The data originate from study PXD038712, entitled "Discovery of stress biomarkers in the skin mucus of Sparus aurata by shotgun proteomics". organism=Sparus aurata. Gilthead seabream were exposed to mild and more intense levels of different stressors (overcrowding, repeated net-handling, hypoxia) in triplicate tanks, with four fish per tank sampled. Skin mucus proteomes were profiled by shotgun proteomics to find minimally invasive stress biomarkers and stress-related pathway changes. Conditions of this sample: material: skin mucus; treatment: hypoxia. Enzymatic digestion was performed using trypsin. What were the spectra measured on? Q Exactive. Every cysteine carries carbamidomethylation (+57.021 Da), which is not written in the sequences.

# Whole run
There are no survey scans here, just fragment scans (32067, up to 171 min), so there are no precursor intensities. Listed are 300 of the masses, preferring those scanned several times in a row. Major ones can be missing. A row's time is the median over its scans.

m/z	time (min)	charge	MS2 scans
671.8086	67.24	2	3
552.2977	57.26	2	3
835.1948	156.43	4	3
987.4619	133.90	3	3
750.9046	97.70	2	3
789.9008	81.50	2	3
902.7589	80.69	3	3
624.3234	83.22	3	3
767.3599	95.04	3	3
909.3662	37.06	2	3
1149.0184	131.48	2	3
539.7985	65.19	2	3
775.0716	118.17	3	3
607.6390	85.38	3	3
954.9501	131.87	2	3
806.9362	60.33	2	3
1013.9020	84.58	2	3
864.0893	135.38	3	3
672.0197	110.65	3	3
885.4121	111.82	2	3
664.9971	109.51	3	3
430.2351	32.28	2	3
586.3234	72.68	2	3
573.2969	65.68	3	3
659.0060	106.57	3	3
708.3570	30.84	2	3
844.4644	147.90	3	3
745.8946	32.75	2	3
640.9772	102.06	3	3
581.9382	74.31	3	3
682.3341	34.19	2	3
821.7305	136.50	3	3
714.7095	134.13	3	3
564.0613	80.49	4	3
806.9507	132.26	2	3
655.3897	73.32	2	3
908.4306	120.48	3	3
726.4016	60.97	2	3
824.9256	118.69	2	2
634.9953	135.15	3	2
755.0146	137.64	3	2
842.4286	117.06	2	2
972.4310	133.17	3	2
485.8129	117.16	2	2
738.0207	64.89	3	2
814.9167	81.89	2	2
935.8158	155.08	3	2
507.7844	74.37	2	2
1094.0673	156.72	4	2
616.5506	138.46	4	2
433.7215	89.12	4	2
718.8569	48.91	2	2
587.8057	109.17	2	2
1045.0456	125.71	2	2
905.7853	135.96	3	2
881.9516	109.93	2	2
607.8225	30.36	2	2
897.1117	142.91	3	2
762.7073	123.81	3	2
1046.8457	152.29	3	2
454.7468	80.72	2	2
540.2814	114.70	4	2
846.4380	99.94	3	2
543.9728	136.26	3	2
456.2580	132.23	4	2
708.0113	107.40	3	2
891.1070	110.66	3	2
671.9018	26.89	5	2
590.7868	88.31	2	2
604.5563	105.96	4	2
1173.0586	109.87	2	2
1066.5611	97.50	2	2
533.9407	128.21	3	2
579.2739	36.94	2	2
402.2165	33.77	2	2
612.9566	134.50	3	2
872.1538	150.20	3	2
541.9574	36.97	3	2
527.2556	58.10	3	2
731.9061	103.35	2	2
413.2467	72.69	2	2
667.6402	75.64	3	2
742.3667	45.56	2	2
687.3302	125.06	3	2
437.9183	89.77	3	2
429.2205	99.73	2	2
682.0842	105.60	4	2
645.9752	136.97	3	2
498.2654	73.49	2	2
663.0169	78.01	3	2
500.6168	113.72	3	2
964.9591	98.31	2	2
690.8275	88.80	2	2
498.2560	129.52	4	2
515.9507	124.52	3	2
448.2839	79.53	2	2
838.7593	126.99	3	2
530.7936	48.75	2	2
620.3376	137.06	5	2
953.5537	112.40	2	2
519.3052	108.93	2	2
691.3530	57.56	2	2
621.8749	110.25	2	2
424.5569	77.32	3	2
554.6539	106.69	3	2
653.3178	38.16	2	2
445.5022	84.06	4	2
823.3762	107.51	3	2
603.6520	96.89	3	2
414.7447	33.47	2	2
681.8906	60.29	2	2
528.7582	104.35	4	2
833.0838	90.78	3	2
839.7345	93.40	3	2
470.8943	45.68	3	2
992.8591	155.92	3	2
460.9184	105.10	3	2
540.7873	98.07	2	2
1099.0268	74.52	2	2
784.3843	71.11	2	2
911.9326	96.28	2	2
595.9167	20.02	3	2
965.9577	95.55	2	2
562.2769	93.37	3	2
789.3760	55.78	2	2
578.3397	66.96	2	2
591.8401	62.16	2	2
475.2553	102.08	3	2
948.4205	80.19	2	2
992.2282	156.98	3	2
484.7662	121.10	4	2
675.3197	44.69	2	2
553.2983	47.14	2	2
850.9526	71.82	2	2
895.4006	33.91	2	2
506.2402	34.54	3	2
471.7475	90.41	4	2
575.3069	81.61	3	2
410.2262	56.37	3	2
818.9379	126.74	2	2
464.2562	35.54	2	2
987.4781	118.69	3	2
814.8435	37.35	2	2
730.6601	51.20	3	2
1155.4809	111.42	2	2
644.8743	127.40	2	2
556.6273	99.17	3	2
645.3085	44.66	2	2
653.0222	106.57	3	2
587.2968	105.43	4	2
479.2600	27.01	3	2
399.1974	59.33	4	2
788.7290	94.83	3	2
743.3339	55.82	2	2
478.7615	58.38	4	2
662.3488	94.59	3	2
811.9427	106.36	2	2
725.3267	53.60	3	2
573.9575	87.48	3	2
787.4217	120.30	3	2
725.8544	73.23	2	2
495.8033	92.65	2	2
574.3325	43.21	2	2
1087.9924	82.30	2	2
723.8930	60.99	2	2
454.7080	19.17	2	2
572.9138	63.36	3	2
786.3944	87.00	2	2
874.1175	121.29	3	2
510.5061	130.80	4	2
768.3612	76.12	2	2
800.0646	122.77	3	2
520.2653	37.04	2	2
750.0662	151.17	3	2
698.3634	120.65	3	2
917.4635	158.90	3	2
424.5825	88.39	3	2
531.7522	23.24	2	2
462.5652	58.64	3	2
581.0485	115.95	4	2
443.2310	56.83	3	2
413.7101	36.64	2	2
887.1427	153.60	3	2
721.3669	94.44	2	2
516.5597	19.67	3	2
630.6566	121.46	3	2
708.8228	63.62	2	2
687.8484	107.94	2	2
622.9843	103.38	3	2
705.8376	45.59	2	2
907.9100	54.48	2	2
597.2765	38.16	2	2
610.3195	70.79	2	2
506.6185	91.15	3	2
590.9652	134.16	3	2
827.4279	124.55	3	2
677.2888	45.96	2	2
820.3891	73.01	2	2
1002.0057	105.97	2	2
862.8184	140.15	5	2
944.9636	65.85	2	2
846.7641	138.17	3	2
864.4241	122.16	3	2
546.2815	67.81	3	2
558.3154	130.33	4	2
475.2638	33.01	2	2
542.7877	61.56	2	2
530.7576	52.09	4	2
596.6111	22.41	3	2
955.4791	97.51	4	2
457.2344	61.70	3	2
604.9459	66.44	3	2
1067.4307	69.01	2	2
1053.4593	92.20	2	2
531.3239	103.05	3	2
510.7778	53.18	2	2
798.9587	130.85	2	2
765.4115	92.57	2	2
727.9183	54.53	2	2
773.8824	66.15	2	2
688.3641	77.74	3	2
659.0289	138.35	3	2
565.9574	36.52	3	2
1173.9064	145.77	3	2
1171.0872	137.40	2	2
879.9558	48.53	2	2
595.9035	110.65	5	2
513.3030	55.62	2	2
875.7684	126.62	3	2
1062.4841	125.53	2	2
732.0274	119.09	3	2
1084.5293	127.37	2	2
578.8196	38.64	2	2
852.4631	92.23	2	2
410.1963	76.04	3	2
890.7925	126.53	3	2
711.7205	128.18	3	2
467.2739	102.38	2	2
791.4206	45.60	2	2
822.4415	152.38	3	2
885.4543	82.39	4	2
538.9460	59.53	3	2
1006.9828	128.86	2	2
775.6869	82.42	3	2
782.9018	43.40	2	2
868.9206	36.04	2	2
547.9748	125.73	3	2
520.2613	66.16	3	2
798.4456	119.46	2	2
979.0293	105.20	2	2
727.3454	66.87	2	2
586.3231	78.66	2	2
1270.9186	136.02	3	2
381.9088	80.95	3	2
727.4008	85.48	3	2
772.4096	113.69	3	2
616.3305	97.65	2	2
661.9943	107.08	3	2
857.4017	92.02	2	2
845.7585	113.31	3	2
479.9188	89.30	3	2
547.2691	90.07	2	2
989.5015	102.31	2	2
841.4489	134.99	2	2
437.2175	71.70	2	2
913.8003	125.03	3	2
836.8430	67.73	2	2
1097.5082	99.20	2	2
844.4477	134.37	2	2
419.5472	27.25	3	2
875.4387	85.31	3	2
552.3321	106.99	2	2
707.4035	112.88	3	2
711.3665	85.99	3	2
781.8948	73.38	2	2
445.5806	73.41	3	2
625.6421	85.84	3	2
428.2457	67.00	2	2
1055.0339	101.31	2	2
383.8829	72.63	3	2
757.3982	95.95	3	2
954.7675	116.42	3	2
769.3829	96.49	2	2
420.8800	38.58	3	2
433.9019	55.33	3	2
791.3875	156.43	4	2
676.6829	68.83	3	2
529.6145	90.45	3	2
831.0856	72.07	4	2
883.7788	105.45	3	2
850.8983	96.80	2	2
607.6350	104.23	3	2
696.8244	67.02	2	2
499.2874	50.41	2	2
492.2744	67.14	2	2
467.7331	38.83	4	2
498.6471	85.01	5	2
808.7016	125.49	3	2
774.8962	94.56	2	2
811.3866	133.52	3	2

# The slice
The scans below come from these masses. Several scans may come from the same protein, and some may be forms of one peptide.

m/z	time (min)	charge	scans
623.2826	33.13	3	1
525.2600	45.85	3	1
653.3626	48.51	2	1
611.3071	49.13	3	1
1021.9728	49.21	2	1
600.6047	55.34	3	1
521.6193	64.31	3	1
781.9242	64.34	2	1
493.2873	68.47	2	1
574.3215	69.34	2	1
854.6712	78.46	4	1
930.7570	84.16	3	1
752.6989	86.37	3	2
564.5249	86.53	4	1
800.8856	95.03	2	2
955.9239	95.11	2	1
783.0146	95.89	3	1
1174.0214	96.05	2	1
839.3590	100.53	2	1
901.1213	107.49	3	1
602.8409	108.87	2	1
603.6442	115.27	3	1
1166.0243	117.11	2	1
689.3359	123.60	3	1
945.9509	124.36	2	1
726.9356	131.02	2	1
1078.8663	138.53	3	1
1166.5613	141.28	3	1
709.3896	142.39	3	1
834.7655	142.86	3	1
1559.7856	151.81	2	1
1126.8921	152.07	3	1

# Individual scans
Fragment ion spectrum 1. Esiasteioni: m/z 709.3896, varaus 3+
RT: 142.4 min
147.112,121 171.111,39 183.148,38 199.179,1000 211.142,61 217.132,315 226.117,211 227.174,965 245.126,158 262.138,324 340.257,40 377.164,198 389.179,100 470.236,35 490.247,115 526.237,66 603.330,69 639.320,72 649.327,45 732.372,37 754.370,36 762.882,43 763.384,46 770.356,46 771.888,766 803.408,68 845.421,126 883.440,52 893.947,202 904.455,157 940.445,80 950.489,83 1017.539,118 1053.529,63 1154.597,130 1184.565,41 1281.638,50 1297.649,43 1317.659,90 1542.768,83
Likeliest peptide: IIIPFPQYHLTAEIIDDK (prob. 99%)
Source protein: Fatty acid binding protein 6 (FABP6, A0A671UIH7)
Explained peaks: y1 = 147.11, y2 = 262.14, y3 = 377.16, y4 = 490.25, y5 = 603.33, y6 = 732.37, y7 = 803.41, y8 = 904.46, y9 = 1017.54, y10 = 1154.60, y11 = 1317.66, y13 = 1542.77, y13²⁺ = 771.89, y14²⁺ = 845.42, y15²⁺ = 893.95, y16²⁺ = 950.49, b2 = 227.17, b3 = 340.26, y13-H2O²⁺ = 762.88, a2 = 199.18, int. IP-CO = 183.15, int. IP = 211.14, int. PF-CO = 217.13, int. PQ = 226.12, int. PF = 245.13, int. PQY = 389.18, int. PFPQ = 470.24, int. PQYH = 526.24, int. PQYHL = 639.32, int. PFPQYH = 770.36, y13-H2O²⁺ iso1 = 763.38

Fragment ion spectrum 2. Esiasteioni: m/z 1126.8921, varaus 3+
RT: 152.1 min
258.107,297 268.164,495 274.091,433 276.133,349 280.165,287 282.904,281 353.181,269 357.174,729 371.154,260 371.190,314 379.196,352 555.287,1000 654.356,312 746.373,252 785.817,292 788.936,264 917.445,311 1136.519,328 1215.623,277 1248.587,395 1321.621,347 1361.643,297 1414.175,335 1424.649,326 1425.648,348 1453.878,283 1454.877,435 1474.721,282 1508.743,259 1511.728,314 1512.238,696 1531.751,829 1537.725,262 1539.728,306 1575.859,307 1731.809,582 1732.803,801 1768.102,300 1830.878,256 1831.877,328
Likeliest peptide: VQEPVALFSDWLYVGHIDEFMTFVPAPDR (prob. 90%)
Source protein: protein-arginine deiminase (PADI1, A0A671YIK1)
Explained peaks: y5 = 555.29, y6 = 654.36, y12 = 1424.65, y13 = 1537.73, y15 = 1731.81, y16 = 1830.88, y22²⁺ = 1321.62, y26²⁺ = 1511.73, b3 = 357.17, b13-NH3 = 1531.75, int. PVA = 268.16, y12 iso1 = 1425.65, y26²⁺ iso1 = 1512.24, y15 iso1 = 1732.80, y16 iso1 = 1831.88

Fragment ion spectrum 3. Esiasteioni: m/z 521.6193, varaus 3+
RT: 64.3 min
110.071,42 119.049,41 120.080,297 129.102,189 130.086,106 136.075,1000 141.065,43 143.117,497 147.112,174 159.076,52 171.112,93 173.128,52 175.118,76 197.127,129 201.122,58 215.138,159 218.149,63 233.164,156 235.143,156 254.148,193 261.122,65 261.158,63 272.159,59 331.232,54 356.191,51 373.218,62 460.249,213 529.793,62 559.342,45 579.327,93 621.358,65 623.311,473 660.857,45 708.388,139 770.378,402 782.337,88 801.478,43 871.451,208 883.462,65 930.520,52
Likeliest peptide: ELYVQENKLDLAK (prob. 99%)
Source protein: 3'-phosphoadenosine 5'-phosphosulfate synthase 1 (PAPSS1, A0A671WZ79)
Explained peaks: y1 = 147.11, y2 = 218.15, y3 = 331.23, y5 = 559.34, y7 = 801.48, y8 = 930.52, y9²⁺ = 529.79, y10²⁺ = 579.33, y11²⁺ = 660.86, y1-H2O = 129.10, y1-NH3 = 130.09, y2-NH3 = 201.12, y12-H2O²⁺ = 708.39, a2 = 215.14, imm(Y) = 136.08
Probable co-eluting peptide: ASLFYSPTR, charge 2, m/z 521.27; its peaks: b2 = 159.08, y1 = 175.12, b3 = 272.16, y3 = 373.22, y4 = 460.25, y5 = 623.31, y6 = 770.38, y7 = 883.46

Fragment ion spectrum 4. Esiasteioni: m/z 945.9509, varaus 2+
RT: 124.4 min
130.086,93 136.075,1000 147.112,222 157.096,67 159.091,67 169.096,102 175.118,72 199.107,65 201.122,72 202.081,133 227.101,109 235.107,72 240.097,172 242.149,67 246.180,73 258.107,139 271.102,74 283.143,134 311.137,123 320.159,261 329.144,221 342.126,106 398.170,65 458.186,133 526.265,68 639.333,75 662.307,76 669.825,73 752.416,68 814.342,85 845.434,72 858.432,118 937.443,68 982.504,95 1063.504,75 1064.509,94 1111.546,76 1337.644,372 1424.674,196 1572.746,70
Likeliest peptide: unassigned

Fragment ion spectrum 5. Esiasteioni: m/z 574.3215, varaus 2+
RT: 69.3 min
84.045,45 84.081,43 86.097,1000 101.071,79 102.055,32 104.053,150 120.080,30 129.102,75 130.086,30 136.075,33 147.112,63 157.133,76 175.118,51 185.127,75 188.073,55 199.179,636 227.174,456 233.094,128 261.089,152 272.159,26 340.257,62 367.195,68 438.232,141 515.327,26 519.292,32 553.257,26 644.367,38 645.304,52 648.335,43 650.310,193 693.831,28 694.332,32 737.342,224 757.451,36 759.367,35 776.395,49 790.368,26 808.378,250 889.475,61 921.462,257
Likeliest peptide: LLLASPDAGYK (prob. 99%)
Source protein: protein-arginine deiminase (PADI1, A0A671YIK1)
Explained peaks: y1 = 147.11, y3 = 367.20, y4 = 438.23, y5 = 553.26, y6 = 650.31, y7 = 737.34, y8 = 808.38, y9 = 921.46, b2 = 227.17, b3 = 340.26, y1-H2O = 129.10, y1-NH3 = 130.09, y8-H2O = 790.37, a2 = 199.18, int. LA-CO = 157.13, int. LA = 185.13, int. LAS = 272.16, imm(K-NH3) = 84.08, imm(L/I) = 86.10, imm(Y) = 136.08
Probable co-eluting peptide: MEIQEMQLK, charge 2, m/z 575.29; its peaks: b2 = 261.09, y4 = 519.29, y5 = 648.34, y6 = 776.40, y7 = 889.48

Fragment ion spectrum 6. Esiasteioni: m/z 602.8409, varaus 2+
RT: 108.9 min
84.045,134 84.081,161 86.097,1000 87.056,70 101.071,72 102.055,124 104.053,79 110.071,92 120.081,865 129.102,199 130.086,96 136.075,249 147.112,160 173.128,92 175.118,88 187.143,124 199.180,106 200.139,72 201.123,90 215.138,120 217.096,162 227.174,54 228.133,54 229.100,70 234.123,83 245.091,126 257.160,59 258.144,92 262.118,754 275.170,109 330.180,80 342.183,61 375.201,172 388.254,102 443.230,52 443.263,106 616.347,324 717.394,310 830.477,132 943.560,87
Likeliest peptide: FNLITPMIQK (prob. 99%)
Source protein: Nardilysin b (N-arginine dibasic convertase) (NRDC, A0A671VPY5)
Explained peaks: y1 = 147.11, y2 = 275.17, y3 = 388.25, y5 = 616.35, y6 = 717.39, y7 = 830.48, y8 = 943.56, b2 = 262.12, b3 = 375.20, y1-H2O = 129.10, y1-NH3 = 130.09, y2-H2O = 257.16, y2-NH3 = 258.14, b2-NH3 = 245.09, a2 = 234.12, int. IT-CO = 187.14, int. LI-CO = 199.18, int. NL-CO = 200.14, int. IT = 215.14, int. LI = 227.17, int. NL = 228.13, int. PM = 229.10, int. PMI = 342.18, int. ITPM = 443.23, imm(Q-NH3) = 84.05, imm(K-NH3) = 84.08, imm(L/I) = 86.10, imm(N) = 87.06, imm(Q) = 101.07, imm(M) = 104.05, imm(F) = 120.08

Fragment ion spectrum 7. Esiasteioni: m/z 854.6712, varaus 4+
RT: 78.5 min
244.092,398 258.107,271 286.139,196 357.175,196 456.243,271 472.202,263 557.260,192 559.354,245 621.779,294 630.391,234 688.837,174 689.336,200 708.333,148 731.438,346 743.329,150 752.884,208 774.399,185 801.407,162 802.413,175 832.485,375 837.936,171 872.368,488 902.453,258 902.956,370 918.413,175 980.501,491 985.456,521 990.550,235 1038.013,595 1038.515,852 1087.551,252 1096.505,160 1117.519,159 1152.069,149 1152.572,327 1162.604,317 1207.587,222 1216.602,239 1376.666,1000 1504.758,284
Likeliest peptide: NEQDKQEIQEVDGVEAVKPTETFSHSETLK (prob. 90%)
Source protein: LRR binding FLII interacting protein 1 (LRRFIP1, A0A671VB21)
Explained peaks: y7 = 801.41, y12 = 1376.67, y12²⁺ = 688.84, y13 = 1504.76, y13²⁺ = 752.88, y14²⁺ = 802.41, y15²⁺ = 837.94, y16²⁺ = 902.45, y18²⁺ = 980.50, y19²⁺ = 1038.01, y20²⁺ = 1087.55, y21²⁺ = 1152.07, b2 = 244.09, b6 = 743.33, b7 = 872.37, b8 = 985.46, b9²⁺ = 557.26, b10²⁺ = 621.78, y22-NH3²⁺ = 1207.59, int. EQ = 258.11, int. GVE = 286.14, int. QEV = 357.18, int. KPTE = 456.24, int. QEVD = 472.20, y12²⁺ iso1 = 689.34, y16²⁺ iso1 = 902.96, y19²⁺ iso1 = 1038.52, y21²⁺ iso1 = 1152.57

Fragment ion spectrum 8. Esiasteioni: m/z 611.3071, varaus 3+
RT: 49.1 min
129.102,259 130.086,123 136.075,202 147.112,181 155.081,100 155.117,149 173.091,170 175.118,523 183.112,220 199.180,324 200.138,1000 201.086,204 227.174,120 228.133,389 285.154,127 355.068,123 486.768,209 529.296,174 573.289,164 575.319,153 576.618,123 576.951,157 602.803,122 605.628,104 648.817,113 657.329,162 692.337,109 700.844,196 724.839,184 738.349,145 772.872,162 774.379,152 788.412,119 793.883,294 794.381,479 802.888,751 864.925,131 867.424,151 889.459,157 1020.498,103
Likeliest peptide: NLGFSPEDREENIRR (prob. 90%)
Source protein: 3'-phosphoadenosine 5'-phosphosulfate synthase 1 (PAPSS1, A0A671WZ79)
Explained peaks: y1 = 175.12, y7²⁺ = 486.77, y10²⁺ = 657.33, y11²⁺ = 700.84, y12²⁺ = 774.38, y13²⁺ = 802.89, y14³⁺ = 573.29, b2 = 228.13, b3 = 285.15, y10-NH3²⁺ = 648.82, y11-NH3²⁺ = 692.34, y13-H2O²⁺ = 793.88, y13-NH3²⁺ = 794.38, a2 = 200.14, precursor-NH3³⁺ = 605.63

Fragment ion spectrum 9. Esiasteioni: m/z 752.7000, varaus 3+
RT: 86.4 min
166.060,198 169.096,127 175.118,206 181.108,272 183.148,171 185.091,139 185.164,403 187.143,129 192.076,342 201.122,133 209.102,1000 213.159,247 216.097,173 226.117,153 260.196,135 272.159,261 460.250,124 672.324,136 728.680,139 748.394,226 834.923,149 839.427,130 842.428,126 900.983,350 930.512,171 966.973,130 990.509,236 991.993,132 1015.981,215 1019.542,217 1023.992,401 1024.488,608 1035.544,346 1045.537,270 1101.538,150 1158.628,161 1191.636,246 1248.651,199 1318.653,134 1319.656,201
Likeliest peptide: AHNSYVQHCIDWNRDVLK selected as M+1 (prob. 90%)
Source protein: protein-arginine deiminase (PADI1, A0A671YIK1)
Explained peaks: y2 = 260.20, y7 = 930.51, y8 = 1045.54, y9 = 1158.63, y10 = 1318.65, y15²⁺ = 966.97, y16²⁺ = 1023.99, y17³⁺ = 728.68, b2 = 209.10, a2 = 181.11, y16²⁺ iso1 = 1024.49, y10 iso1 = 1319.66

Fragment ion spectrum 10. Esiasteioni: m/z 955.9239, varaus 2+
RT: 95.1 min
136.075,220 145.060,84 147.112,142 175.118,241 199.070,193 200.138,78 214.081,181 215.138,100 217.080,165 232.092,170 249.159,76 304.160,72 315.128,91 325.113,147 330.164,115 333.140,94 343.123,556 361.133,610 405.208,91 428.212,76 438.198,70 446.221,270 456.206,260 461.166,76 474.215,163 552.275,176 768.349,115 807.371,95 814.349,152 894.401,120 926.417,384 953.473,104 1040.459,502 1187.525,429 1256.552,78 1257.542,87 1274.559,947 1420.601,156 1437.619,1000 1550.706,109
Likeliest peptide: SGSEIYSFNGTSEFTER (prob. 99%)
Source protein: Bloodthirsty-related gene family, member 30 (LOC115575804, A0A671W3B4)
Explained peaks: y1 = 175.12, y2 = 304.16, y3 = 405.21, y4 = 552.28, y6 = 768.35, y8 = 926.42, y9 = 1040.46, y10 = 1187.53, y11 = 1274.56, y12 = 1437.62, y13 = 1550.71, b2 = 145.06, b3 = 232.09, b4 = 361.13, b5 = 474.22, y11-H2O = 1256.55, y11-NH3 = 1257.54, y12-NH3 = 1420.60, b3-H2O = 214.08, b4-H2O = 343.12, b5-H2O = 456.21, a4 = 333.14, a5 = 446.22, int. SE-H2O = 199.07, int. SE = 217.08, int. SEI = 330.16, imm(Y) = 136.08

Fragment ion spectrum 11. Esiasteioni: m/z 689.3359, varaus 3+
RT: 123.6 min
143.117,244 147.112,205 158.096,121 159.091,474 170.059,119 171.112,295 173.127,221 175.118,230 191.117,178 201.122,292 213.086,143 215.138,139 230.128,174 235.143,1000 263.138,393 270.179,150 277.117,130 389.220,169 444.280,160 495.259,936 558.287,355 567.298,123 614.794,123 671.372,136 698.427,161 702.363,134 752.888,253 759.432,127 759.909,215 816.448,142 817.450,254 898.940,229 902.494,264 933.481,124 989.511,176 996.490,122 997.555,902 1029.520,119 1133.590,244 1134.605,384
Likeliest peptide: WAGDFELNPDLHLPAENK (prob. 60%)
Source protein: Nardilysin b (N-arginine dibasic convertase) (NRDC, A0A671VPY5), if the peptide is right
Explained peaks: y1 = 147.11, y5 = 558.29, y6 = 671.37, y10 = 1133.59, y10²⁺ = 567.30, a2 = 230.13, imm(W) = 159.09

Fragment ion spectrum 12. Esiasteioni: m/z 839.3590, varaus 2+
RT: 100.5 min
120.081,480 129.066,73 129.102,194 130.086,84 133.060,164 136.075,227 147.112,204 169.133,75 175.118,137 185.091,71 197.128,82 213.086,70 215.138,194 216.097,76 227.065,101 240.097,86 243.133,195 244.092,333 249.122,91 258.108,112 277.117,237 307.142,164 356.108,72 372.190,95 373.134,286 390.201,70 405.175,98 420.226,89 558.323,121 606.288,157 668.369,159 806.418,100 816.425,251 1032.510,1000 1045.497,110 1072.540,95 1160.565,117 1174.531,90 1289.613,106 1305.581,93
Likeliest peptide: DQEMEDNPLGELCK (prob. 99%)
Source protein: 1-phosphatidylinositol 4,5-bisphosphate phosphodiesterase gamma (plcg2, A0A671USD7)
Explained peaks: y1 = 147.11, y2 = 307.14, y3 = 420.23, y5 = 606.29, y7 = 816.43, y9 = 1045.50, y10 = 1174.53, y11 = 1305.58, b2 = 244.09, b3 = 373.13, y1-H2O = 129.10, y1-NH3 = 130.09, b2-NH3 = 227.07, b3-NH3 = 356.11, a2 = 216.10
Probable co-eluting peptide: EIFEQPESVVNTMR, charge 2, m/z 839.91; its peaks: y1 = 175.12, b2 = 243.13, b3 = 390.20, y7 = 806.42, y9 = 1032.51, y10 = 1160.57, y11 = 1289.61

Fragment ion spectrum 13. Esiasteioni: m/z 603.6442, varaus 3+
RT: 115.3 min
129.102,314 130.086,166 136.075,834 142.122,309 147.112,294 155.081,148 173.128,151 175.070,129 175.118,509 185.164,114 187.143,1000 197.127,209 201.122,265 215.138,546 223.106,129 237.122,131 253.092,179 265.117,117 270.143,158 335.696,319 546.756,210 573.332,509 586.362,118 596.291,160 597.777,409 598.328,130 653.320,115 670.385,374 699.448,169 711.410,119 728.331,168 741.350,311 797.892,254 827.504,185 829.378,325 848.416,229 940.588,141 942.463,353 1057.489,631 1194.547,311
Likeliest peptide: ITISSLHDLTYNFER (prob. 99%)
Source protein: Insulin-like growth factor 2 mRNA binding protein 2a (IGF2BP2, A0A671Z1L5)
Explained peaks: y1 = 175.12, y5 = 728.33, y6 = 829.38, y7 = 942.46, y8 = 1057.49, y9 = 1194.55, y9²⁺ = 597.78, y12²⁺ = 741.35, y13²⁺ = 797.89, y14²⁺ = 848.42, b2 = 215.14, b2-H2O = 197.13, a2 = 187.14, int. IS-CO = 173.13, int. SS = 175.07, int. IS = 201.12, int. TY-CO = 237.12, int. HD = 253.09, int. TY = 265.12, imm(Y) = 136.08

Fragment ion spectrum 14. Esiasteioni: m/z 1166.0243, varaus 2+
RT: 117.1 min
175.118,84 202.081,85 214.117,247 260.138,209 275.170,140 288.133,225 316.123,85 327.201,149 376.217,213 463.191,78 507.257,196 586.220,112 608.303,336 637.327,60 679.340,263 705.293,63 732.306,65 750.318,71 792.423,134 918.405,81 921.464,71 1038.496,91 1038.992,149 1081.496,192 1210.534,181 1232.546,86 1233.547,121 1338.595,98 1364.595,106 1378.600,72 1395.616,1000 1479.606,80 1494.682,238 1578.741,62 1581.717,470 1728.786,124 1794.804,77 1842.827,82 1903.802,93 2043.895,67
Likeliest peptide: TWSNNFSVGQECELATMTGAK (prob. 99%)
Source protein: Fatty acid binding protein 6 (FABP6, A0A671UIH7)
Explained peaks: y3 = 275.17, y4 = 376.22, y5 = 507.26, y6 = 608.30, y7 = 679.34, y8 = 792.42, y9 = 921.46, y10 = 1081.50, y11 = 1210.53, y12 = 1338.60, y13 = 1395.62, y14 = 1494.68, y15 = 1581.72, y16 = 1728.79, y17 = 1842.83, y19 = 2043.90, b2 = 288.13, b6 = 750.32, y13-NH3 = 1378.60, b5-NH3 = 586.22, b6-H2O = 732.31, b8-H2O = 918.41, a2 = 260.14, int. SN = 202.08, int. SNN = 316.12, int. SNNF = 463.19

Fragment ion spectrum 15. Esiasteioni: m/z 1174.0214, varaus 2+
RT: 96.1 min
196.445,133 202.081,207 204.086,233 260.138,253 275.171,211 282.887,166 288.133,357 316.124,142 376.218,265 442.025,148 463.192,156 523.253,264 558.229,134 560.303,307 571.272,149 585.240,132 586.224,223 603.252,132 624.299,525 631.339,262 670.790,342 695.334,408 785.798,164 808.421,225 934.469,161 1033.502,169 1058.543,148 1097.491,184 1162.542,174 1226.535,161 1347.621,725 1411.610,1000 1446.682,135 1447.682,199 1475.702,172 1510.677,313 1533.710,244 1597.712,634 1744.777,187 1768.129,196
Against scan 14, the neutral mass is about 15.99 Da heavier. Shared peaks include scan 14's b2, y3 and y4. Moved by the same mass: scan 14's y5 to 523.25, y6 to 624.30, y7 to 695.33, y8 to 808.42, y10 to 1097.49.
Likeliest peptide: TWSNNFSVGQECELATM(ox)TGAK (prob. 99%)
Source protein: Fatty acid binding protein 6 (FABP6, A0A671UIH7)
Explained peaks: y3 = 275.17, y4 = 376.22, y5 = 523.25, y6 = 624.30, y7 = 695.33, y8 = 808.42, y10 = 1097.49, y11 = 1226.54, y13 = 1411.61, y14 = 1510.68, y15 = 1597.71, y16 = 1744.78, b2 = 288.13, b5 = 603.25, y6-CH4SO = 560.30, y7-CH4SO = 631.34, y11-CH4SO = 1162.54, y13-CH4SO = 1347.62, y14-CH4SO = 1446.68, y15-CH4SO = 1533.71, b5-H2O = 585.24, b5-NH3 = 586.22, a2 = 260.14, int. SN = 202.08, int. SNN = 316.12, int. SNNF = 463.19, y14-CH4SO iso1 = 1447.68

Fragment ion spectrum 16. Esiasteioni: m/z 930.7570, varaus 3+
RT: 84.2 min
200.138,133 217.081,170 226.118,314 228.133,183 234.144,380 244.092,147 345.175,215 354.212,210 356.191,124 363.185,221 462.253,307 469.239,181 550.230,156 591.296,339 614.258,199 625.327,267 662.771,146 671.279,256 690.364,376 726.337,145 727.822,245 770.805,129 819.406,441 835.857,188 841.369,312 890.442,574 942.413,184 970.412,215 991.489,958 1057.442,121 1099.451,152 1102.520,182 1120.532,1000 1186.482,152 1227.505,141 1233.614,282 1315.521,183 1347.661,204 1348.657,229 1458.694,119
Likeliest peptide: TDPQKDEQDEEQNLETAEVEVESK (prob. 99%)
Source protein: LRR binding FLII interacting protein 1 (LRRFIP1, A0A671VB21)
Explained peaks: y2 = 234.14, y3 = 363.19, y4 = 462.25, y5 = 591.30, y6 = 690.36, y7 = 819.41, y8 = 890.44, y9 = 991.49, y10 = 1120.53, y11 = 1233.61, y12 = 1347.66, b2 = 217.08, b8 = 942.41, b9 = 1057.44, b10 = 1186.48, b11 = 1315.52, b14²⁺ = 835.86, y3-H2O = 345.18, y10-H2O = 1102.52, y13-NH3 = 1458.69, b13-NH3²⁺ = 770.81, int. NL-CO = 200.14, int. PQ = 226.12, int. NL = 228.13, int. QD = 244.09, int. PQK = 354.21, int. QNL = 356.19, int. DPQK = 469.24, int. PQKDEQ = 726.34, y12 iso1 = 1348.66

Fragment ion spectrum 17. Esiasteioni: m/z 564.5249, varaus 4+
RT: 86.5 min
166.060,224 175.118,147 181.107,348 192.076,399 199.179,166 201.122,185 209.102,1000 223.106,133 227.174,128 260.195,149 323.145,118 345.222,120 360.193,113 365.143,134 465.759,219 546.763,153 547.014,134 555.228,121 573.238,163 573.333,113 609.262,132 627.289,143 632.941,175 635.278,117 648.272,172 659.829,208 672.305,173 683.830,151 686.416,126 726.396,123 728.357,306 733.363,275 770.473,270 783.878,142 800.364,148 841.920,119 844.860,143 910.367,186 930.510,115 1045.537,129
Likeliest peptide: AHNSYVQHCIDWNRDVLK (prob. 99%)
Source protein: protein-arginine deiminase (PADI1, A0A671YIK1)
Explained peaks: y2 = 260.20, y7 = 930.51, y7²⁺ = 465.76, y8 = 1045.54, y10²⁺ = 659.83, y11²⁺ = 728.36, y13²⁺ = 841.92, y17⁴⁺ = 546.76, b2 = 209.10, b3 = 323.15, b5 = 573.24, b6 = 672.31, b7 = 800.36, b15³⁺ = 632.94, y12-NH3²⁺ = 783.88, b5-H2O = 555.23, a2 = 181.11, int. NSY = 365.14, y17⁴⁺ iso1 = 547.01

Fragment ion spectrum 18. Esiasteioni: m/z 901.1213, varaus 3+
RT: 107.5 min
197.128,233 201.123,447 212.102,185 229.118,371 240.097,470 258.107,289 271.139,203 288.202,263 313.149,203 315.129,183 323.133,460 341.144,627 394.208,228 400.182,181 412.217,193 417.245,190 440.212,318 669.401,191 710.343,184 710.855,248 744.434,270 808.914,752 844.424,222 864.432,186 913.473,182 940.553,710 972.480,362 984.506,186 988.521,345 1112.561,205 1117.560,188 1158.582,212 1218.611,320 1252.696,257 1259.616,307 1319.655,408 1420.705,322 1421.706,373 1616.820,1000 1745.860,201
Likeliest peptide: EQTVGNVEVEPVTTTESFSHIEIR (prob. 90%)
Source protein: LRR binding FLII interacting protein 1 (LRRFIP1, A0A671VB21)
Explained peaks: y2 = 288.20, y3 = 417.25, y8 = 988.52, y9 = 1117.56, y10 = 1218.61, y11 = 1319.66, y12 = 1420.71, y12²⁺ = 710.86, y14 = 1616.82, y14²⁺ = 808.91, y15 = 1745.86, b2 = 258.11, y15-H2O²⁺ = 864.43, b2-H2O = 240.10, b3-H2O = 341.14, b4-H2O = 440.21, b7-H2O = 710.34, int. PV = 197.13, int. TV = 201.12, int. VE = 229.12, int. VGN = 271.14, int. GNVE = 400.18, y12 iso1 = 1421.71

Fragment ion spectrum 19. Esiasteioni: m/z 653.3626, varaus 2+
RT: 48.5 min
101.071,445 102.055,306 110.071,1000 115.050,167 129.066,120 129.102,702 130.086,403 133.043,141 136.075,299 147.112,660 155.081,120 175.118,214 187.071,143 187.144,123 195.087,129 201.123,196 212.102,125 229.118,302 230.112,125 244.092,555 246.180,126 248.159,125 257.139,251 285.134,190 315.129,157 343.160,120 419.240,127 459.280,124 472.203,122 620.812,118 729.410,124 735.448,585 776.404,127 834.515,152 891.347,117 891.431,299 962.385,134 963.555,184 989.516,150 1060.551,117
Likeliest peptide: GGEVEVPLHAVAK (prob. 98%)
Source protein: Ubiquitin carboxyl-terminal hydrolase CYLD (cyldl, A0A671XIW4)
Explained peaks: y1 = 147.11, y7 = 735.45, y8 = 834.52, y9 = 963.56, b2 = 115.05, b3 = 244.09, b4 = 343.16, b5 = 472.20, y1-H2O = 129.10, y1-NH3 = 130.09, y2-NH3 = 201.12, int. GE = 187.07, int. EV = 229.12, int. PLHA = 419.24, imm(E) = 102.06, imm(H) = 110.07

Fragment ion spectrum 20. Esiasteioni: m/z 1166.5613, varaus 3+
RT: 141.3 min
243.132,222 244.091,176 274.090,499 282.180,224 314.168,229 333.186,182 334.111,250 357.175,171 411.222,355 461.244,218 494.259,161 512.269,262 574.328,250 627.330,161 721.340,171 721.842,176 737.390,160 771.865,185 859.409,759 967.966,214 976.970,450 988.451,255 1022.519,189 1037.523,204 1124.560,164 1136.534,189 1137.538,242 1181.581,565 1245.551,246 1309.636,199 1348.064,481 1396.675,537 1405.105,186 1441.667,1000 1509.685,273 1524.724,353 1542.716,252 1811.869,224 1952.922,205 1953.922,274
Likeliest peptide: ENLLSSDAICDVAGVPALETPVEQEPTEEQQK selected as M+1 (prob. 90%)
Source protein: LRR binding FLII interacting protein 1 (LRRFIP1, A0A671VB21)
Explained peaks: y7 = 859.41, y8 = 988.45, y10 = 1245.55, y12 = 1441.67, y12²⁺ = 721.34, y13 = 1542.72, y13²⁺ = 771.87, y17 = 1952.92, y17²⁺ = 976.97, b2 = 244.09, b3 = 357.18, y17-H2O²⁺ = 967.97, int. PAL = 282.18, int. ALE = 314.17, int. PALE = 411.22, int. PALET = 512.27, y12²⁺ iso1 = 721.84, y17 iso1 = 1953.92

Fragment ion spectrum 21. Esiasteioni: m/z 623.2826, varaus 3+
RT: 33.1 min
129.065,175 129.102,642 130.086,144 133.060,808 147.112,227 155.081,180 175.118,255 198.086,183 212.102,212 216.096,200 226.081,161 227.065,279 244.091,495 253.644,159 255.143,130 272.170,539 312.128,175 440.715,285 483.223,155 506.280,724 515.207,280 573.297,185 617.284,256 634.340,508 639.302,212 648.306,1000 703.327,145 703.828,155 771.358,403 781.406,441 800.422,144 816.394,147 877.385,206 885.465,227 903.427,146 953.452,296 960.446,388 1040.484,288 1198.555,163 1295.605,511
Likeliest peptide: DQGGSQPGTSGDFGAPHPR (prob. 99%)
Source protein: Insulin-like growth factor 2 mRNA binding protein 2a (IGF2BP2, A0A671Z1L5)
Explained peaks: y1 = 175.12, y2 = 272.17, y4 = 506.28, y4²⁺ = 253.64, y6 = 634.34, y7 = 781.41, y9 = 953.45, y10 = 1040.48, y12 = 1198.56, y13 = 1295.61, y13²⁺ = 648.31, b2 = 244.09, y2-NH3 = 255.14, y13-H2O²⁺ = 639.30, y14-H2O²⁺ = 703.33, y14-NH3²⁺ = 703.83, b2-H2O = 226.08, b2-NH3 = 227.07, a2 = 216.10, int. GA = 129.07, int. PG = 155.08, int. PGTSGD = 515.21

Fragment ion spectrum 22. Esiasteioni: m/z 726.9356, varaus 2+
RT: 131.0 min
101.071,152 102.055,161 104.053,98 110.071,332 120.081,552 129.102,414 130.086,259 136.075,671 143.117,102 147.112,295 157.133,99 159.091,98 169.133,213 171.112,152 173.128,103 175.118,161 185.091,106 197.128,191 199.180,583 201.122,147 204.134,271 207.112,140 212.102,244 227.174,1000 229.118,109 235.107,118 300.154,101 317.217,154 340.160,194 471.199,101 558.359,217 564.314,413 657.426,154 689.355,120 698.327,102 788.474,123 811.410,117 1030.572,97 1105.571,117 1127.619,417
Likeliest peptide: ILVPNQMVGAIIGK (prob. 99%)
Source protein: Insulin-like growth factor 2 mRNA binding protein 2a (IGF2BP2, A0A671Z1L5)
Explained peaks: y1 = 147.11, y2 = 204.13, y3 = 317.22, y6 = 558.36, y7 = 657.43, y8 = 788.47, y10 = 1030.57, y11 = 1127.62, y11²⁺ = 564.31, b2 = 227.17, y1-H2O = 129.10, y1-NH3 = 130.09, a2 = 199.18, int. IG-CO = 143.12, int. VP-CO = 169.13, int. IG = 171.11, int. VP = 197.13, int. PN = 212.10, int. PNQ = 340.16, int. PNQM = 471.20, imm(Q) = 101.07, imm(M) = 104.05

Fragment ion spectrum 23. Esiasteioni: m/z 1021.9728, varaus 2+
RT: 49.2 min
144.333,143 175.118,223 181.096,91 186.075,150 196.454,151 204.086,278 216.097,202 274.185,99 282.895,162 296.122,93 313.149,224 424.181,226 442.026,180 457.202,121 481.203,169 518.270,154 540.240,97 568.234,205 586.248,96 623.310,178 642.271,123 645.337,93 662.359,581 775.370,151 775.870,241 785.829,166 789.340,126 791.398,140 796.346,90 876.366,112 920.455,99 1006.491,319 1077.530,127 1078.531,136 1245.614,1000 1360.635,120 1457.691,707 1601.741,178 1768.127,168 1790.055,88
Likeliest peptide: EPSQGSPDPAASQEPYQVR (prob. 99%)
Source protein: Oxysterol-binding protein (OSBPL11, A0A671WXI4)
Explained peaks: y1 = 175.12, y2 = 274.19, y5 = 662.36, y6 = 791.40, y8 = 1006.49, y9 = 1077.53, y11 = 1245.61, y11²⁺ = 623.31, y12 = 1360.64, y13 = 1457.69, y15 = 1601.74, b6 = 586.25, y5-NH3 = 645.34, b3-H2O = 296.12, b4-H2O = 424.18, b5-H2O = 481.20, b6-H2O = 568.23, int. SQ = 216.10, int. PSQ = 313.15, int. PSQGS = 457.20, y9 iso1 = 1078.53

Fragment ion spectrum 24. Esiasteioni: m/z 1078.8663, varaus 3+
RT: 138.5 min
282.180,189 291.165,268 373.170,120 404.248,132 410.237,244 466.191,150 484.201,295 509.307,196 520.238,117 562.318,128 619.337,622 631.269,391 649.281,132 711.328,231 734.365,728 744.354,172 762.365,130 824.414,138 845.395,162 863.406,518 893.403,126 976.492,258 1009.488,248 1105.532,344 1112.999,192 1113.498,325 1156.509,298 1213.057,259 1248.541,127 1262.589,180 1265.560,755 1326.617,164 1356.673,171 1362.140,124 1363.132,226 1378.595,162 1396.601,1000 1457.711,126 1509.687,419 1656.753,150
Likeliest peptide: GMLPLAGAVISPSDEDSHTFTVNAISGEQYK (prob. 90%)
Source protein: Oxysterol-binding protein (OSBPL11, A0A671WXI4)
Explained peaks: y6 = 711.33, y7 = 824.41, y9 = 1009.49, y12 = 1356.67, y13 = 1457.71, y20²⁺ = 1113.00, y21²⁺ = 1156.51, y22²⁺ = 1213.06, y23²⁺ = 1262.59, y25²⁺ = 1326.62, y26²⁺ = 1362.14, y20²⁺ iso1 = 1113.50

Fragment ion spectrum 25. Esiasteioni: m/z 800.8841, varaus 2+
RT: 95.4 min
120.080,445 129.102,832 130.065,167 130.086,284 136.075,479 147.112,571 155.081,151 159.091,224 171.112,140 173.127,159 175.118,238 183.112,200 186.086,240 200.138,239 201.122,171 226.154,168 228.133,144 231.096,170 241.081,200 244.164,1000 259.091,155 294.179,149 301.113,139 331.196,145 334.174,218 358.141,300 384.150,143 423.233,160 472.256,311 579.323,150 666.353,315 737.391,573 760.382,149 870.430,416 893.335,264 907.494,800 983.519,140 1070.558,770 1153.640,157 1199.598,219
Likeliest peptide: ANDTEYGLASGVFTR (prob. 99%)
Source protein: 10-formyltetrahydrofolate dehydrogenase (ALDH1L2, A0A671WGF7)
Explained peaks: y1 = 175.12, y3 = 423.23, y5 = 579.32, y6 = 666.35, y7 = 737.39, y9 = 907.49, y10 = 1070.56, y11 = 1199.60, b2 = 186.09, b3 = 301.11, b4-H2O = 384.15, int. YGL = 334.17, imm(F) = 120.08, imm(Y) = 136.08

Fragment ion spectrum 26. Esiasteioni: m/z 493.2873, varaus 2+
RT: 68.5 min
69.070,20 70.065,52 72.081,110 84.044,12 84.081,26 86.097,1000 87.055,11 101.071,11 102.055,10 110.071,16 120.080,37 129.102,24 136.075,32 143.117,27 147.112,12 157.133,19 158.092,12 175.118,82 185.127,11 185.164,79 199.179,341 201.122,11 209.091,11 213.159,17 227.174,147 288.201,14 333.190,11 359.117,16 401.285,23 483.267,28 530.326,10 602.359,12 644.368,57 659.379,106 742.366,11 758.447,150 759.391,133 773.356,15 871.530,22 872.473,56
Likeliest peptide: ILDNEILR (prob. 99%)
Source protein: protein-arginine deiminase (PADI1, A0A671YIK1)
Explained peaks: y1 = 175.12, y2 = 288.20, y3 = 401.29, y4 = 530.33, y5 = 644.37, y6 = 759.39, y7 = 872.47, b2 = 227.17, y1-NH3 = 158.09, y6-NH3 = 742.37, a2 = 199.18, int. DNE = 359.12, imm(E-H2O) = 84.04, imm(L/I) = 86.10, imm(N) = 87.06, imm(E) = 102.06
Probable co-eluting peptide: ILVGTNLVR, charge 2, m/z 492.81; its peaks: y5 = 602.36, y6 = 659.38, y7 = 758.45, y8 = 871.53

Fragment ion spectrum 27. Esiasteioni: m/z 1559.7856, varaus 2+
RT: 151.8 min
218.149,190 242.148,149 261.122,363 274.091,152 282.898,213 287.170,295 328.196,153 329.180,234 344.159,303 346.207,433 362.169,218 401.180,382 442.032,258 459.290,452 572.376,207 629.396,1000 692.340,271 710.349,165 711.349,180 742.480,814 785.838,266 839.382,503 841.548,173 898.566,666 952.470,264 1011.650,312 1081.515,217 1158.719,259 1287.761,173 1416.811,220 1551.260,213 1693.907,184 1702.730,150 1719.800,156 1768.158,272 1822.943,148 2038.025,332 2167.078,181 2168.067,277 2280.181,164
Likeliest peptide: (ac)-AFTGKYELESQENYEEFLGVIGLLQAK (prob. 99%)
Source protein: Fatty acid binding protein 6 (FABP6, A0A671UIH7)
Explained peaks: y2 = 218.15, y3 = 346.21, y4 = 459.29, y5 = 572.38, y6 = 629.40, y7 = 742.48, y8 = 841.55, y9 = 898.57, y10 = 1011.65, y11 = 1158.72, y12 = 1287.76, y13 = 1416.81, y15 = 1693.91, y16 = 1822.94, y18 = 2038.03, y19 = 2167.08, y20 = 2280.18, b2 = 261.12, b3 = 362.17, b6 = 710.35, b7 = 839.38, b8 = 952.47, b9 = 1081.52, y3-H2O = 328.20, y3-NH3 = 329.18, b3-H2O = 344.16, b4-H2O = 401.18, b6-H2O = 692.34, precursor-NH3²⁺ = 1551.26, int. LQ = 242.15, int. TGK = 287.17, y19 iso1 = 2168.07

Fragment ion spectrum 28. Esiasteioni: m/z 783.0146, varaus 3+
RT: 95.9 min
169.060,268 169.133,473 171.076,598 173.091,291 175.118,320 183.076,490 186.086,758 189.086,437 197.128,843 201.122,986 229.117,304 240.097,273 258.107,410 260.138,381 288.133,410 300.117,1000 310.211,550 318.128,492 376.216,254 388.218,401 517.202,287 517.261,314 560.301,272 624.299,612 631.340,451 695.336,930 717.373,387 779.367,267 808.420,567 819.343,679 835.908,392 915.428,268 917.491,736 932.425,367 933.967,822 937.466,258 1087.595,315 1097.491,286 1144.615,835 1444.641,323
The same neutral mass as scan 15, in a different charge state and at about the same time. Shared peaks include scan 15's b2, y4, y6, y7, y8 and y10.
Likeliest peptide: TWSNNFSVGQECELATM(ox)TGAK (prob. 90%)
Source protein: Fatty acid binding protein 6 (FABP6, A0A671UIH7)
Explained peaks: y4 = 376.22, y6 = 624.30, y7 = 695.34, y8 = 808.42, y9 = 937.47, y10 = 1097.49, b2 = 288.13, y2-NH3 = 201.12, y6-CH4SO = 560.30, y7-CH4SO = 631.34, b7-H2O = 819.34, a2 = 260.14
Probable co-eluting peptide: EAGYGGLSLSIEGPSK, charge 2, m/z 782.90; its peaks: b3 = 258.11, y4 = 388.22, y5 = 517.26, y7 = 717.37, y9 = 917.49, y11 = 1087.60, y12 = 1144.62

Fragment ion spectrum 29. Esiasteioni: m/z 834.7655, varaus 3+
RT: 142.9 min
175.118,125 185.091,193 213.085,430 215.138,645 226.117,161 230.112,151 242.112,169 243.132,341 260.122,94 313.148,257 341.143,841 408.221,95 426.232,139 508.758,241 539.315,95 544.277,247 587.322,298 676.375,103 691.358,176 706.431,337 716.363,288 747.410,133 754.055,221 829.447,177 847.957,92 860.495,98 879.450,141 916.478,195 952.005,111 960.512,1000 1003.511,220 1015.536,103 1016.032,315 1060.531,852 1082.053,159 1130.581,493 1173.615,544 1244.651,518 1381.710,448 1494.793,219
Likeliest peptide: LEPDQPQSIIHALGSSLEANLNR (prob. 90%)
Source protein: protein-arginine deiminase (PADI1, A0A671YIK1)
Explained peaks: y1 = 175.12, y5 = 587.32, y6 = 716.36, y7 = 829.45, y8 = 916.48, y9 = 1003.51, y10 = 1060.53, y11 = 1173.62, y12 = 1244.65, y13 = 1381.71, y13²⁺ = 691.36, y14 = 1494.79, y16²⁺ = 847.96, y18²⁺ = 960.51, y20²⁺ = 1082.05, y21²⁺ = 1130.58, y21³⁺ = 754.06, b2 = 243.13, y18-NH3²⁺ = 952.01, y19-H2O²⁺ = 1015.54, y19-NH3²⁺ = 1016.03, a2 = 215.14, int. PD-CO = 185.09, int. PD = 213.09, int. QP = 226.12, int. PQS = 313.15, int. PDQ = 341.14, int. PQSI = 426.23, int. PQSII = 539.32, int. PQSIIH = 676.38

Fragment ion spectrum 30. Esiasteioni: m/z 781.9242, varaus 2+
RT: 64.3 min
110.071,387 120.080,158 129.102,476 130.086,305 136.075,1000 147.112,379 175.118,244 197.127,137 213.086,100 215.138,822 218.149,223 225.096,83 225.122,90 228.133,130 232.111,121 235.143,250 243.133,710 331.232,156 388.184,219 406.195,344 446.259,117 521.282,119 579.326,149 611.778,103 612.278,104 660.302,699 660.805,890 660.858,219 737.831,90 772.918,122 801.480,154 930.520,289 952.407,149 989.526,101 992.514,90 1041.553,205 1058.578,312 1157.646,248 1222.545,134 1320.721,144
Same neutral mass as scan 3, in a different charge state and at about the same time. Shared peaks include that scan's y1, y2, y3, y7, y8, y10²⁺ and y11²⁺.
Likeliest peptide: ELYVQENKLDLAK (prob. 99%)
Source protein: 3'-phosphoadenosine 5'-phosphosulfate synthase 1 (PAPSS1, A0A671WZ79)
Explained peaks: y1 = 147.11, y2 = 218.15, y3 = 331.23, y4 = 446.26, y7 = 801.48, y8 = 930.52, y9 = 1058.58, y10 = 1157.65, y10²⁺ = 579.33, y11 = 1320.72, y11²⁺ = 660.86, b2 = 243.13, b3 = 406.20, y1-H2O = 129.10, y1-NH3 = 130.09, y9-NH3 = 1041.55, y9-NH3²⁺ = 521.28, b2-H2O = 225.12, b3-H2O = 388.18, a2 = 215.14, precursor-H2O²⁺ = 772.92, int. VQ = 228.13, imm(Y) = 136.08

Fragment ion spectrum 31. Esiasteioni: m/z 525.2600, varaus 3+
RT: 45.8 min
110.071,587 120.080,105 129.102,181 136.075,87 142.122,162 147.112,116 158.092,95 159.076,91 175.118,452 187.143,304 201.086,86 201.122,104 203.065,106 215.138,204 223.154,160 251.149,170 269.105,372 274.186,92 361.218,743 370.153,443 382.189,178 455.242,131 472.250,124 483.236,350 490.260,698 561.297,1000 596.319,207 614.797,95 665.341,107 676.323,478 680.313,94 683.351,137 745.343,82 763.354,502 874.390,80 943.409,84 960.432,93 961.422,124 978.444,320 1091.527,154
Likeliest peptide: LTMHISQSDAESVR (prob. 99%)
Source protein: protein-arginine deiminase (PADI1, A0A671YIK1)
Explained peaks: y1 = 175.12, y2 = 274.19, y3 = 361.22, y4 = 490.26, y5 = 561.30, y6 = 676.32, y7 = 763.35, y9 = 978.44, y10 = 1091.53, y11²⁺ = 614.80, y12²⁺ = 680.31, b2 = 215.14, b4 = 483.24, b5 = 596.32, b6 = 683.35, y1-NH3 = 158.09, y4-H2O = 472.25, y7-H2O = 745.34, y8-NH3 = 874.39, y9-H2O = 960.43, y9-NH3 = 961.42, b6-H2O = 665.34, a2 = 187.14, a4 = 455.24, int. AE = 201.09, int. IS = 201.12, int. SD = 203.07, int. HI-CO = 223.15, int. HI = 251.15, int. MH = 269.11, int. TMH = 370.15, int. MHI = 382.19, imm(H) = 110.07

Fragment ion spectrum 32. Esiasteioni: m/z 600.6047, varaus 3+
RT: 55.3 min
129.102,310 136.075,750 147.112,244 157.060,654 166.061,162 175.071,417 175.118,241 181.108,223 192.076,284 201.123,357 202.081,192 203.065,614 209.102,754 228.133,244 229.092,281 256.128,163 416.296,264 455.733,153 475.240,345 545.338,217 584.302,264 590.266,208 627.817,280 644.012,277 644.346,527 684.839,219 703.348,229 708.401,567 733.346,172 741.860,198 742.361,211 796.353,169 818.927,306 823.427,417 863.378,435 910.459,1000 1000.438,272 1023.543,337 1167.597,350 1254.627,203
Relative to scan 17, the neutral mass is about 455.28 Da lighter. The peaks in common include that scan's b2. Shifted by that mass: that scan's y7 to 475.24 (y3 here), y8 to 590.27 (y4 here).
Likeliest peptide: AHNSYVQHCIDWNR (prob. 99%)
Source protein: protein-arginine deiminase (PADI1, A0A671YIK1)
Explained peaks: y1 = 175.12, y3 = 475.24, y4 = 590.27, y5 = 703.35, y6 = 863.38, y7 = 1000.44, y12²⁺ = 796.35, b2 = 209.10, a2 = 181.11, imm(Y) = 136.08
Probable co-eluting peptide: SDLNNSGSLSDYELRK, charge 3, m/z 599.96; its peaks: y1 = 147.11, b2 = 203.07, y3 = 416.30, y4 = 545.34, y5 = 708.40, y6 = 823.43, y7 = 910.46, y8 = 1023.54, y10 = 1167.60, y11 = 1254.63

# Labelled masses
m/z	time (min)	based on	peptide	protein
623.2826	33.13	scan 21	DQGGSQPGTSGDFGAPHPR	IGF2BP2
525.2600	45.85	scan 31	LTMHISQSDAESVR	PADI1
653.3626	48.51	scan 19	GGEVEVPLHAVAK	cyldl
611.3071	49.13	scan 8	NLGFSPEDREENIRR	PAPSS1
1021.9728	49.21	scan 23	EPSQGSPDPAASQEPYQVR	OSBPL11
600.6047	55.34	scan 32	AHNSYVQHCIDWNR	PADI1
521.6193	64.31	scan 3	ELYVQENKLDLAK	PAPSS1
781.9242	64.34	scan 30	ELYVQENKLDLAK	PAPSS1
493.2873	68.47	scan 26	ILDNEILR	PADI1
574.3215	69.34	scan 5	LLLASPDAGYK	PADI1
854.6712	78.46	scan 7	NEQDKQEIQEVDGVEAVKPTETFSHSETLK	LRRFIP1
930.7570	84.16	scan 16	TDPQKDEQDEEQNLETAEVEVESK	LRRFIP1
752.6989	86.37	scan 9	AHNSYVQHCIDWNRDVLK selected as M+1	PADI1
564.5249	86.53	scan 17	AHNSYVQHCIDWNRDVLK	PADI1
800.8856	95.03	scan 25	ANDTEYGLASGVFTR	ALDH1L2
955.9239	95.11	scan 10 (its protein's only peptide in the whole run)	SGSEIYSFNGTSEFTER	Bloodthirsty-related gene family, member 30 (A0A671W3B4) (rests on one peptide)
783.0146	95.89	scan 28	TWSNNFSVGQECELATM(ox)TGAK	FABP6
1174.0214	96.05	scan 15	TWSNNFSVGQECELATM(ox)TGAK	FABP6
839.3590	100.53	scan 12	DQEMEDNPLGELCK	plcg2
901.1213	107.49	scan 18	EQTVGNVEVEPVTTTESFSHIEIR	LRRFIP1
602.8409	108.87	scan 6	FNLITPMIQK	NRDC
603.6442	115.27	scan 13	ITISSLHDLTYNFER	IGF2BP2
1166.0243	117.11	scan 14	TWSNNFSVGQECELATMTGAK	FABP6
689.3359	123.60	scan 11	WAGDFELNPDLHLPAENK (uncertain)	NRDC, if the peptide is right
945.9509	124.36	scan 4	no label	-
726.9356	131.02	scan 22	ILVPNQMVGAIIGK	IGF2BP2
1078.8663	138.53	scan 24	GMLPLAGAVISPSDEDSHTFTVNAISGEQYK	OSBPL11
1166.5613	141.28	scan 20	ENLLSSDAICDVAGVPALETPVEQEPTEEQQK selected as M+1	LRRFIP1
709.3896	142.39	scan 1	IIIPFPQYHLTAEIIDDK	FABP6
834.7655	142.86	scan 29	LEPDQPQSIIHALGSSLEANLNR	PADI1
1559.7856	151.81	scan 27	(ac)-AFTGKYELESQENYEEFLGVIGLLQAK	FABP6
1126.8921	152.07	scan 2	VQEPVALFSDWLYVGHIDEFMTFVPAPDR	PADI1

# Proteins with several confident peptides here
- Scans 1, 14, 15, 27 and 28: 3 peptides of Fatty acid binding protein 6 (FABP6, A0A671UIH7). These scans cover residues 2-28, 54-74 and 86-103 of its 125 residues.
- Scans 2, 5, 9, 17, 26, 29, 31 and 32: 7 peptides of protein-arginine deiminase (PADI1, A0A671YIK1). These scans cover residues 30-52, 216-229, 484-512, 517-527 and 557-582 of its 696 residues.
- Scans 3, 8 and 30: 2 peptides of 3'-phosphoadenosine 5'-phosphosulfate synthase 1 (PAPSS1, A0A671WZ79). These scans cover residues 98-112 and 236-248 of its 624 residues.
- Scans 7, 16, 18 and 20: 4 peptides of LRR binding FLII interacting protein 1 (LRRFIP1, A0A671VB21). These scans cover residues 619-650, 892-921, 935-958 and 1038-1061 of its 1197 residues.
- Scans 13, 21 and 22: 3 peptides of Insulin-like growth factor 2 mRNA binding protein 2a (IGF2BP2, A0A671Z1L5). These scans cover residues 177-195, 203-216 and 313-327 of its 610 residues.
- Scans 23 and 24: 2 peptides of Oxysterol-binding protein (OSBPL11, A0A671WXI4). These scans cover residues 88-118 and 483-501 of its 742 residues.